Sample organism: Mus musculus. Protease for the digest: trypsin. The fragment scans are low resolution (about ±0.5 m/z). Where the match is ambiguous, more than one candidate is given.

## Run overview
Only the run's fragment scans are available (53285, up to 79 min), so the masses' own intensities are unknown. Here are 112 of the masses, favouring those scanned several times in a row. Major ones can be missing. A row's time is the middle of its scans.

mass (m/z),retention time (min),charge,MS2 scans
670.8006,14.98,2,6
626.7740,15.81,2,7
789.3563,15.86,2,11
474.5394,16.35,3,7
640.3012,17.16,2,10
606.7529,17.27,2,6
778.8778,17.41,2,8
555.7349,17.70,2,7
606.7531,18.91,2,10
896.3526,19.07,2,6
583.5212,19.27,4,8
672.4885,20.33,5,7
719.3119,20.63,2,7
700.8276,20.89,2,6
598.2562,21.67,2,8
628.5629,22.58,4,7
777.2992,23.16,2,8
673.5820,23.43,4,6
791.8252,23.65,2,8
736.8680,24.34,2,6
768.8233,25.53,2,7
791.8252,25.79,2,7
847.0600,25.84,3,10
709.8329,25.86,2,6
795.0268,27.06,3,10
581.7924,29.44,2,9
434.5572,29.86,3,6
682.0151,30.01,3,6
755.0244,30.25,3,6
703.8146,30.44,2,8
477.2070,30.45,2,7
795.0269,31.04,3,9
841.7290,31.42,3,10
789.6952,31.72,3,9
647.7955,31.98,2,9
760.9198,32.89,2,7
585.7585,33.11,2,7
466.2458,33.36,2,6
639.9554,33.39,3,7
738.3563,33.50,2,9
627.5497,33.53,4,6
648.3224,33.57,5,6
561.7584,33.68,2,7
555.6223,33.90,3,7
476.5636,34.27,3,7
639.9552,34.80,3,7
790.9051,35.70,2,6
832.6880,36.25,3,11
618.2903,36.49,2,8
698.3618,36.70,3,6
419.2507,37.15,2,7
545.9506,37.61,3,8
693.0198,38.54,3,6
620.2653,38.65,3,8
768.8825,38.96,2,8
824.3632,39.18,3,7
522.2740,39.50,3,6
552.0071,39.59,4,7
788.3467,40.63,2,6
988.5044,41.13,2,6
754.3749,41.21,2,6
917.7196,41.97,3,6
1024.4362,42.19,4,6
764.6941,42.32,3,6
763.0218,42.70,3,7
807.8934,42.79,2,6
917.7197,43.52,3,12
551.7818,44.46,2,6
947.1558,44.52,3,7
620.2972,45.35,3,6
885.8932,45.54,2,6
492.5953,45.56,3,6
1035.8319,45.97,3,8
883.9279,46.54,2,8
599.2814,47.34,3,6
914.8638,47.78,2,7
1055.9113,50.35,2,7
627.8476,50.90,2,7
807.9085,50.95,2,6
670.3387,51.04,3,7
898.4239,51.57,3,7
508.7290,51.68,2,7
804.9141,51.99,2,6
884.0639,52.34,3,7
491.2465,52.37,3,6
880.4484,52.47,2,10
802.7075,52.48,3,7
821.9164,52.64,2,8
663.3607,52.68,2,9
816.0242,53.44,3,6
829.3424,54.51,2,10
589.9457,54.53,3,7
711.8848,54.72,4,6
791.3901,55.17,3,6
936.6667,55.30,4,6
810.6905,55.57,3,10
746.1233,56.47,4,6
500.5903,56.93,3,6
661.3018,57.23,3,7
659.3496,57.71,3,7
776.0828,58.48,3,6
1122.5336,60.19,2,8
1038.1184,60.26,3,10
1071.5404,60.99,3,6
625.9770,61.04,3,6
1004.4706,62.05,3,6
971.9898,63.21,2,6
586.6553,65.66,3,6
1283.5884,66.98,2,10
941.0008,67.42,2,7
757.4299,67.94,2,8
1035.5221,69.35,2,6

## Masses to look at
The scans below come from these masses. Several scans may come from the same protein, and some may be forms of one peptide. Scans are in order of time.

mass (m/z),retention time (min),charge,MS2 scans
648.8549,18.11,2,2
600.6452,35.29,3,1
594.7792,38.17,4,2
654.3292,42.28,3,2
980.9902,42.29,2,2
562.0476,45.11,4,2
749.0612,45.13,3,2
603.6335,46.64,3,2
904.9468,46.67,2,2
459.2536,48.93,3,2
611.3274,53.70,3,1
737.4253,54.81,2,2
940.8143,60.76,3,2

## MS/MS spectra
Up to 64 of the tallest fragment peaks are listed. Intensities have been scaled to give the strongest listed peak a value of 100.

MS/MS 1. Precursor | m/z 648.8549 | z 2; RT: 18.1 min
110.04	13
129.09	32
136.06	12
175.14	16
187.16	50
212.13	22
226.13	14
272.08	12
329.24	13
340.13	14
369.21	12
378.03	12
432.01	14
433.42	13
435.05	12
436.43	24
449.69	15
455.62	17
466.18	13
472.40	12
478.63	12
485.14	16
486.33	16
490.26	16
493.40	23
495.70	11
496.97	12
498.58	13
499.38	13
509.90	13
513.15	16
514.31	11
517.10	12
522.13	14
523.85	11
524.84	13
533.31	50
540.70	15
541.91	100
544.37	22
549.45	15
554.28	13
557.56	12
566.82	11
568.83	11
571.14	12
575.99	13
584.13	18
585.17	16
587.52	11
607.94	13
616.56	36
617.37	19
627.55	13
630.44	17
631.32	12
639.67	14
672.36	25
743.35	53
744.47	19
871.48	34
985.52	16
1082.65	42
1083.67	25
Fragment annotation:
ion	m/z
y1	175.14
a2	187.16
y2	272.08
y3	329.24
y8^2	436.43
y9^2	493.40
y10^2	541.91
y5	544.37
b5	554.28
y6	672.36
y7	743.35
y7 iso1	744.47
y8	871.48
y9	985.52
y10	1082.65
y10 iso1	1083.67
Likeliest peptide: TLPNKAQSQGPR
Confidence: 99%
Source protein: Synaptopodin 2-like protein (Synpo2l, Q8BWB1)

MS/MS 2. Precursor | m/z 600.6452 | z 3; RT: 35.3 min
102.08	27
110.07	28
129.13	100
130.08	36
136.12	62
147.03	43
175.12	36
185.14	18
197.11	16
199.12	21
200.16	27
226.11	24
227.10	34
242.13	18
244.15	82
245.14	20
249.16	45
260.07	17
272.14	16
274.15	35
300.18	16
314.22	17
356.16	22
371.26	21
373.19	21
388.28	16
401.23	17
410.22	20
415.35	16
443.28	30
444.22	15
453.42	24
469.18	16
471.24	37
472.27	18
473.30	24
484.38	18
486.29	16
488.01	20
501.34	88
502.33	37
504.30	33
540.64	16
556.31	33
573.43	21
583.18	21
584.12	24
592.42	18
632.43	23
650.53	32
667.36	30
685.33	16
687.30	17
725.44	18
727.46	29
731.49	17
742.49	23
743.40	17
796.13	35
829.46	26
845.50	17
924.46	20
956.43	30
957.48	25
Fragment annotation:
ion	m/z
y1-H2O	129.13
y1	147.03
y2-H2O	226.11
y2	244.15
b2-NH3	272.14
b3-NH3	371.26
b3	388.28
y8^2	415.35
y4	443.28
b8^2	486.29
b4	501.34
b4 iso1	502.33
y5	556.31
y12^2	650.53
y6	685.33
y7-NH3	725.44
b6	727.46
y7	742.49
y8	829.46
Likeliest peptide: KC[+57.0215]VLPEEDSGELAKPK
Confidence: 99%
Source protein: Serine-threonine kinase receptor-associated protein (Strap, Q9Z1Z2)

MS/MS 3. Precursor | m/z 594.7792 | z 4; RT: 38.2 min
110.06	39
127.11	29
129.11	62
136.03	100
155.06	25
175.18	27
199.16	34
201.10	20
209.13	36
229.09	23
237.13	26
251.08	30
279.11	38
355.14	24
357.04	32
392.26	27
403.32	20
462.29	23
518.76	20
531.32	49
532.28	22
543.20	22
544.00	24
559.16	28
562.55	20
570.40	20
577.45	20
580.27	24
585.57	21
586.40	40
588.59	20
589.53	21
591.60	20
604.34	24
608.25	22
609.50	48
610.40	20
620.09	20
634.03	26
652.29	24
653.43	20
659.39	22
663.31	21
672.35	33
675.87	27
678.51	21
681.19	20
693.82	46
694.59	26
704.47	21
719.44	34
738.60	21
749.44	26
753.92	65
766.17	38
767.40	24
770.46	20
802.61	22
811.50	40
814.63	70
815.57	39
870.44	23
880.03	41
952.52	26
Fragment annotation:
ion	m/z
imm(H)	110.06
y1-H2O	129.11
imm(Y)	136.03
a2	251.08
b2	279.11
b3	392.26
y5	559.16
y13^2	693.82
b13^2	753.92
y8	870.44
y16^2	880.03
Likeliest peptide: YDLILDEQGEDSKSSHSHTSK
Confidence: 99%
Source protein: Peptidyl-prolyl cis-trans isomerase-like 4 (Ppil4, Q9CXG3)

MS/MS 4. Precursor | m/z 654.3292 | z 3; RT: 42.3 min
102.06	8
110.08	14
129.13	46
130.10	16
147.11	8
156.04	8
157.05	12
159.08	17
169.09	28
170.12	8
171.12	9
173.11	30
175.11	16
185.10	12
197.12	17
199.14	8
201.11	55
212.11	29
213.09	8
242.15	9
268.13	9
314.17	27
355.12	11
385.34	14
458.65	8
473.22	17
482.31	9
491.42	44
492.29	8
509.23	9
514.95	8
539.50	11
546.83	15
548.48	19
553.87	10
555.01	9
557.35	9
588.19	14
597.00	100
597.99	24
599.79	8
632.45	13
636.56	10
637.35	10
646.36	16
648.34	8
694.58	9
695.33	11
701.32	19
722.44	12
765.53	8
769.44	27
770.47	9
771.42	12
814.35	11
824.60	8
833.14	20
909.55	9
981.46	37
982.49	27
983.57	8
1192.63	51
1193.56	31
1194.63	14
Fragment annotation:
ion	m/z
imm(H)	110.08
a2	173.11
y1	175.11
b2	201.11
b3	314.17
b11^2 or y9-H2O^2	539.50
y9^2	548.48
y10^2 or b12^2	597.00
y5	632.45
y11^2	646.36
prec-H2O^3	648.34
y12^2	695.33
y6 or b8	769.44
y15^2	824.60
y8	981.46
y8 iso1	982.49
y10 or b12	1192.63
Likeliest peptide: AELASTPVPNPDHQESLR
Confidence: 99%
Source protein: Synaptopodin 2-like protein (Synpo2l, Q8BWB1)

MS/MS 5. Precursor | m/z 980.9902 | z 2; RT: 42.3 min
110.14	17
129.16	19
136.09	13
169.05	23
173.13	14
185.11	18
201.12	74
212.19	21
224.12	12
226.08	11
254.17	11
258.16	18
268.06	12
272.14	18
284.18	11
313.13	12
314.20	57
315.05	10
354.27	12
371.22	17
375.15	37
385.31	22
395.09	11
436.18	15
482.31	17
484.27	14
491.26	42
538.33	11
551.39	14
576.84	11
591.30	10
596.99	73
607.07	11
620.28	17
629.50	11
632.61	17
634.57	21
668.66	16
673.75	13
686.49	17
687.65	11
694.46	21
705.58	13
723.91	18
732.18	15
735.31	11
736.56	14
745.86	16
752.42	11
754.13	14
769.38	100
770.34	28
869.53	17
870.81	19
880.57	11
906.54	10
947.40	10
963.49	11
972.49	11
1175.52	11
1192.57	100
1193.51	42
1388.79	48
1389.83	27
Fragment annotation:
ion	m/z
imm(H)	110.14
a2	173.13
b2	201.12
b3	314.20
y3	375.15
b4	385.31
y10^2	596.99
y6-NH3 or b8-NH3	752.42
y6 or b8	769.38
b10-NH3 or y8-H2O	963.49
b12-NH3 or y10-NH3	1175.52
y10	1192.57
y10 iso1	1193.51
y12	1388.79
y12 iso1	1389.83
Likeliest peptide: AELASTPVPNPDHQESLR
Confidence: 99%
Source protein: Synaptopodin 2-like protein (Synpo2l, Q8BWB1)

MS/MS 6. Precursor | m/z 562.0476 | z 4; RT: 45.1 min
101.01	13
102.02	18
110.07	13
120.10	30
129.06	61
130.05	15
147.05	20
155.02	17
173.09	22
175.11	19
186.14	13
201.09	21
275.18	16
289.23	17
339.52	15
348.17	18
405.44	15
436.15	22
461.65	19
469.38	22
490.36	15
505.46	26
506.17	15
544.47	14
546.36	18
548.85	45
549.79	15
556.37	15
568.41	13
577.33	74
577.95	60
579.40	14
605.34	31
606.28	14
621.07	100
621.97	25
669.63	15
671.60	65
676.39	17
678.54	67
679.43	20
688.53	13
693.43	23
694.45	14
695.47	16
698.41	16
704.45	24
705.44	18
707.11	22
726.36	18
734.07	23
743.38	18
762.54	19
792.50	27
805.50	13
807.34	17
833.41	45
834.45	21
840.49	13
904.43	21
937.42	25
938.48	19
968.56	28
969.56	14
Fragment annotation:
ion	m/z
y1	175.11
y7^2	405.44
y9^2	505.46
b4	506.17
y10^2	548.85
y11^2	577.33
b5	605.34
b5 iso1	606.28
y12^2	621.07
y13^2	671.60
y6	695.47
b6	704.45
y14^2	707.11
y7-NH3	792.50
b7	833.41
b7 iso1	834.45
b8	904.43
Likeliest peptide: ADRYVVEATSGSSLNPGLRPR
Confidence: 99%
Source protein: Synaptopodin 2-like protein (Synpo2l, Q8BWB1)

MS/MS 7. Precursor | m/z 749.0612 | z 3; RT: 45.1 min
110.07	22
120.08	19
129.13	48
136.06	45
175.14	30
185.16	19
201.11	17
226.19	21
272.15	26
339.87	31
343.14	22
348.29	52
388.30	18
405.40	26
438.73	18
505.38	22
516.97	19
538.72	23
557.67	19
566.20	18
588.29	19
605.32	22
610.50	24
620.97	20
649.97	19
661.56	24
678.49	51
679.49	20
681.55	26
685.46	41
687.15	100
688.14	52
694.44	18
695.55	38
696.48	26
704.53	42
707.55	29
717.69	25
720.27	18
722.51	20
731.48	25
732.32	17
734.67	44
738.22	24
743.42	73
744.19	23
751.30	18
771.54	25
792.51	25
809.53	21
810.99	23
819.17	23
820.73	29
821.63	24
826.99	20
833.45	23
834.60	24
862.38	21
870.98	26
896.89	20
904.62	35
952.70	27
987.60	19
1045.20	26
The same neutral mass as scan 6, in a different charge state and at about the same time. Recurring here: that scan's b5, b6, b7, y1, y6, y7^2, y9^2 and y12^2.
Fragment annotation:
ion	m/z
imm(Y)	136.06
y1	175.14
y2	272.15
b3	343.14
y6^2	348.29
y7^2	405.40
y9^2	505.38
b5-NH3	588.29
b5	605.32
y12^2	620.97
y19^3	687.15
y6	695.55
b6	704.53
prec-H2O^3	743.42
y15^2	771.54
y7-NH3	792.51
y7	809.53
b7	833.45
b8 or y8-H2O	904.62
b19^2 or b9-H2O	987.60
Likeliest peptide: ADRYVVEATSGSSLNPGLRPR
Confidence: 99%
Source protein: Synaptopodin 2-like protein (Synpo2l, Q8BWB1)

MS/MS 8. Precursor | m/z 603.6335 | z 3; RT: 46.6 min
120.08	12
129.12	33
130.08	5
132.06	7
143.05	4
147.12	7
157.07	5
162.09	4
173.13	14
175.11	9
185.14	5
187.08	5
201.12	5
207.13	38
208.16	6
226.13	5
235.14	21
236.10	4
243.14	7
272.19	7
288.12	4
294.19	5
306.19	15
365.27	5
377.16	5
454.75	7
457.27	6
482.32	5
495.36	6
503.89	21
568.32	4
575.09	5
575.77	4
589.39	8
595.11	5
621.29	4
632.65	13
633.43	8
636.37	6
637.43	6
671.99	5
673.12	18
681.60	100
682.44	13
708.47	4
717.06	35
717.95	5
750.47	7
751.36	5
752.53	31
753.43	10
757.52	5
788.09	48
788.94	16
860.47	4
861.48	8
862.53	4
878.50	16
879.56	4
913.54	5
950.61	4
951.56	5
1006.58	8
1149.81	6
Fragment annotation:
ion	m/z
imm(F)	120.08
y1	175.11
a2	207.13
b2	235.14
y2	272.19
b3-H2O	288.12
b3	306.19
b4	377.16
y4-NH3	482.32
y10^2	589.39
y11^2	632.65
y12^2	681.60
y13^2	717.06
y14^2	752.53
y15^2	788.09
y16^2	861.48
y8-NH3	913.54
Likeliest peptide: SFAAAPSSC[+57.0215]GFQVARPR
Confidence: 99%
Source protein: Synaptopodin 2-like protein (Synpo2l, Q8BWB1)

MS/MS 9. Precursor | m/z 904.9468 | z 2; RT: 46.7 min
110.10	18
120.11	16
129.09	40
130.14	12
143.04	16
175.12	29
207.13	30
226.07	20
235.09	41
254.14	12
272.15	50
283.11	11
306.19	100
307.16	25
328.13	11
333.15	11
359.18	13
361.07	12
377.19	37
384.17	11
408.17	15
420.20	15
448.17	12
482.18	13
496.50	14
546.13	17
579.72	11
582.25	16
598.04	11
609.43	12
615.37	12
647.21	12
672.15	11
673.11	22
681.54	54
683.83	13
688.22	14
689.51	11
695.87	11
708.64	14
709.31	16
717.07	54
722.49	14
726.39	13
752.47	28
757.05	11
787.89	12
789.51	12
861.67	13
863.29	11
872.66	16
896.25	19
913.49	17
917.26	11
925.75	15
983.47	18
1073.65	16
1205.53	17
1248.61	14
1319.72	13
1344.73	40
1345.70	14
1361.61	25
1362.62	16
Same neutral mass as scan 8, in a different charge state and at about the same time. Shared peaks include scan 8's b4, y1, y2, y12^2, y13^2, y14^2, y15^2 and y16^2.
Fragment annotation:
ion	m/z
imm(F)	120.11
y1	175.12
a2	207.13
b2	235.09
y2-H2O	254.14
y2	272.15
b3	306.19
b4-H2O	359.18
b4	377.19
a5	420.20
b5	448.17
y12^2	681.54
y13^2	717.07
y6	726.39
y14^2	752.47
y15^2	787.89
y16^2	861.67
y8-NH3	913.49
y12	1361.61
y12 iso1	1362.62
Likeliest peptide: SFAAAPSSC[+57.0215]GFQVARPR
Confidence: 99%
Source protein: Synaptopodin 2-like protein (Synpo2l, Q8BWB1)

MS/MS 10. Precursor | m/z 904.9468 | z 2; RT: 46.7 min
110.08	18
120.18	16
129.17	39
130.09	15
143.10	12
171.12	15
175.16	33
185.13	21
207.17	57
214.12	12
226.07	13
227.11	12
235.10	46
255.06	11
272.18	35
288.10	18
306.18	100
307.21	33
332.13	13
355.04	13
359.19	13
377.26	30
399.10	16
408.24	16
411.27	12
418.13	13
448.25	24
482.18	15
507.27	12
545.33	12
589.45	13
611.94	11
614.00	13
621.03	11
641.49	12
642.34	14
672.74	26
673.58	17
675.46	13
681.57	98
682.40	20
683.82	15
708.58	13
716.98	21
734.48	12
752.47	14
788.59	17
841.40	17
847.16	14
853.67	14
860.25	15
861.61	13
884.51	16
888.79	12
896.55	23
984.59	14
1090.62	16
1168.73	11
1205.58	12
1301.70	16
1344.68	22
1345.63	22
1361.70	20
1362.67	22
Same precursor as scan 9 and at about the same time. Shared peaks include that scan's b5, y1, y2, y12, y12^2, y13^2, y14^2 and y16^2.
Fragment annotation:
ion	m/z
imm(F)	120.18
y1	175.16
a2	207.17
b2	235.10
y2	272.18
b3-H2O	288.10
b3	306.18
b4-H2O	359.19
b4	377.26
y3-NH3	411.27
b5	448.25
b6	545.33
y10^2	589.45
y12^2	681.57
y13^2	716.98
y14^2	752.47
y16^2	861.61
y9	1090.62
y12-NH3	1344.68
y12-NH3 iso1	1345.63
y12	1361.70
y12 iso1	1362.67
Likeliest peptide: SFAAAPSSC[+57.0215]GFQVARPR
Confidence: 99%
Source protein: Synaptopodin 2-like protein (Synpo2l, Q8BWB1)

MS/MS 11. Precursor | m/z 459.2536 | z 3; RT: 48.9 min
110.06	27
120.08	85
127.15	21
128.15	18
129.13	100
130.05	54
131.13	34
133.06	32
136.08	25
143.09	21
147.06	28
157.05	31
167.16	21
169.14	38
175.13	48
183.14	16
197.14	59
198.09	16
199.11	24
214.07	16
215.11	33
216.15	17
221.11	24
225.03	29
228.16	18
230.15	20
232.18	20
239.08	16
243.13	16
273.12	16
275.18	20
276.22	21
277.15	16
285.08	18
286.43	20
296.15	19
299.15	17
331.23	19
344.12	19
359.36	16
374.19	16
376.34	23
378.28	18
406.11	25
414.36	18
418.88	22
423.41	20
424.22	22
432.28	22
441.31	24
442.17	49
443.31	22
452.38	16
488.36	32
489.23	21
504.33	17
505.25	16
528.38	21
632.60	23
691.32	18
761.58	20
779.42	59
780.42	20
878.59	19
Fragment annotation:
ion	m/z
imm(F)	120.08
y1-H2O	129.13
y1	147.06
a2	215.11
b2-H2O	225.03
b2	243.13
y2	275.18
b3-H2O	296.15
b6^2	299.15
y3	374.19
y8^2	488.36
y6	779.42
y6 iso1	780.42
y7	878.59
Likeliest peptide: ELASPVFEEVKK
Confidence: 99%
Source protein: Tryptophan--tRNA ligase, mitochondrial (Wars2, Q9CYK1)

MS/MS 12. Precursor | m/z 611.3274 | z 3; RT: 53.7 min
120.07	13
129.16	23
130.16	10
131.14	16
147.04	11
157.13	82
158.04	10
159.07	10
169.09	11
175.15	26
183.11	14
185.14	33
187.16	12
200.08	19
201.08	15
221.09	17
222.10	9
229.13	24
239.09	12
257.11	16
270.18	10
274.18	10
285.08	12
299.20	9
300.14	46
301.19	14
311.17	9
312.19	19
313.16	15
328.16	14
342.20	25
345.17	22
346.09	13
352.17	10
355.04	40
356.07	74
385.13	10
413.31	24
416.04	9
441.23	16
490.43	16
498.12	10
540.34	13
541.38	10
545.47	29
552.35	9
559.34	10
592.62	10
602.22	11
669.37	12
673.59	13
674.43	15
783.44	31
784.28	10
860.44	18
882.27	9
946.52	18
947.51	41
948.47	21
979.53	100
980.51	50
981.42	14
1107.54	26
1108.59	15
Fragment annotation:
ion	m/z
a2 or y1-H2O	157.13
y1	175.15
b2	185.14
y3^2	221.09
b3	300.14
y2	312.19
b4	413.31
y3	441.23
y8^2	490.43
y4	540.34
y5	669.37
y6	783.44
y6 iso1	784.28
y8	979.53
y8 iso1	980.51
y9	1107.54
y9 iso1	1108.59
Likeliest peptide: AIDLIAQQPVNEVEHR
Confidence: 99%
Source protein: NADH dehydrogenase [ubiquinone] iron-sulfur protein 6, mitochondrial (Ndufs6, P52503)

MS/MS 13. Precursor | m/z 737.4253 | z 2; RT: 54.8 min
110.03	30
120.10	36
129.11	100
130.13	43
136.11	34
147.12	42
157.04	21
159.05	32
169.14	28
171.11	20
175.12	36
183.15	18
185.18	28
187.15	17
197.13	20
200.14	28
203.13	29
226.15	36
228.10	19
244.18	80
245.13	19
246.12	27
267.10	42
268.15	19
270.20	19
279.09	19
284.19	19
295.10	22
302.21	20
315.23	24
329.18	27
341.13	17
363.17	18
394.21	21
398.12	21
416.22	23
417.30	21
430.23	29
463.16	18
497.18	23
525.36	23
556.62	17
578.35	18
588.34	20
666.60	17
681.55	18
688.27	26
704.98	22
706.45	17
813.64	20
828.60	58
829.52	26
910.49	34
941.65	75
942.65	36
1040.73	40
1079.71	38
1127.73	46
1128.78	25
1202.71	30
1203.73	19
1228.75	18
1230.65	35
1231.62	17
Fragment annotation:
ion	m/z
imm(F)	120.10
y1-H2O	129.11
y1	147.12
y2-H2O	226.15
b3-H2O	228.10
y2	244.18
b3	246.12
y3	315.23
b4-H2O	329.18
b5-H2O	416.22
y5	525.36
y6	681.55
y7	828.60
y7 iso1	829.52
y8	941.65
y8 iso1	942.65
y9	1040.73
y10	1127.73
y10 iso1	1128.78
y11	1228.75
b12	1230.65
b12 iso1	1231.62
Likeliest peptide: SGTTSVIFRPLAPK
Confidence: 99%
Source protein: Synaptopodin 2-like protein (Synpo2l, Q8BWB1)

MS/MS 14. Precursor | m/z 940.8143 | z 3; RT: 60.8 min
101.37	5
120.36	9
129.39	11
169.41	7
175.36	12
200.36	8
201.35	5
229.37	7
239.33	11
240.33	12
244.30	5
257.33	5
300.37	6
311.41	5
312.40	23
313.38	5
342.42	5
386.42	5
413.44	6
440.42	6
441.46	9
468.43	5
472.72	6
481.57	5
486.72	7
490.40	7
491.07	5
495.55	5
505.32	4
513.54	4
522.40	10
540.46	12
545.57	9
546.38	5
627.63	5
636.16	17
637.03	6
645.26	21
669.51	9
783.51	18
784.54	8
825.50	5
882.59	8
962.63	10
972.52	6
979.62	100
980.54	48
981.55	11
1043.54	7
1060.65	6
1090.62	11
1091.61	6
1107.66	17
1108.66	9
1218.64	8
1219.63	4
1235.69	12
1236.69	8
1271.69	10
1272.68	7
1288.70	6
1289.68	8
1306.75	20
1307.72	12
Against scan 12, the neutral mass is about 988.46 Da heavier. Recurring here: that scan's y2, y3, y4, y5, y6, y8, y8^2 and y9.
Fragment annotation:
ion	m/z
b2^2	129.39
y1	175.36
a2	229.37
b2-H2O	239.33
b2-NH3	240.33
b2	257.33
b5^2	300.37
y2	312.40
b3	386.42
y3	441.46
b4-NH3	468.43
y8^2	490.40
b8^2	495.55
y4-H2O	522.40
y4	540.46
y5	669.51
y6	783.51
b7-NH3	825.50
y7	882.59
y8-NH3	962.63
b8-NH3	972.52
y8	979.62
y8 iso1	980.54
b9-NH3	1043.54
b9	1060.65
y9-NH3	1090.62
y9-NH3 iso1	1091.61
y9	1107.66
y9 iso1	1108.66
y10	1235.69
y10 iso1	1236.69
b11-NH3	1271.69
b11-NH3 iso1	1272.68
y11-NH3	1289.68
y11	1306.75
y11 iso1	1307.72
Likeliest peptide: QKEVNENFAIDLIAQQPVNEVEHR
Confidence: 99%
Source protein: NADH dehydrogenase [ubiquinone] iron-sulfur protein 6, mitochondrial (Ndufs6, P52503)

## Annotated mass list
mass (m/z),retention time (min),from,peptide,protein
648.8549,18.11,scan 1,TLPNKAQSQGPR,Synpo2l
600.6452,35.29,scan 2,KC[+57.0215]VLPEEDSGELAKPK,Strap
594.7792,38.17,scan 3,YDLILDEQGEDSKSSHSHTSK,Ppil4
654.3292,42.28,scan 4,AELASTPVPNPDHQESLR,Synpo2l
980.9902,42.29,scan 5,AELASTPVPNPDHQESLR,Synpo2l
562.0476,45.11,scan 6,ADRYVVEATSGSSLNPGLRPR,Synpo2l
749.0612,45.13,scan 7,ADRYVVEATSGSSLNPGLRPR,Synpo2l
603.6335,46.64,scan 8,SFAAAPSSC[+57.0215]GFQVARPR,Synpo2l
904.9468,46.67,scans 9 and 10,SFAAAPSSC[+57.0215]GFQVARPR,Synpo2l
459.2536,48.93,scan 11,ELASPVFEEVKK,Wars2
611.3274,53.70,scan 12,AIDLIAQQPVNEVEHR,Ndufs6
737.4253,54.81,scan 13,SGTTSVIFRPLAPK,Synpo2l
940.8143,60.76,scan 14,QKEVNENFAIDLIAQQPVNEVEHR,Ndufs6

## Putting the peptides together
- Scans 1, 4, 5, 6, 7, 8, 9, 10 and 13: 5 peptides of Synaptopodin 2-like protein (Synpo2l, Q8BWB1). These scans cover residues 477-490, 766-786, 826-837 and 921-955 of its 975 residues.
- Scans 12 and 14: 2 peptides of NADH dehydrogenase [ubiquinone] iron-sulfur protein 6, mitochondrial (Ndufs6, P52503). These scans cover residues 52-75 of its 116 residues.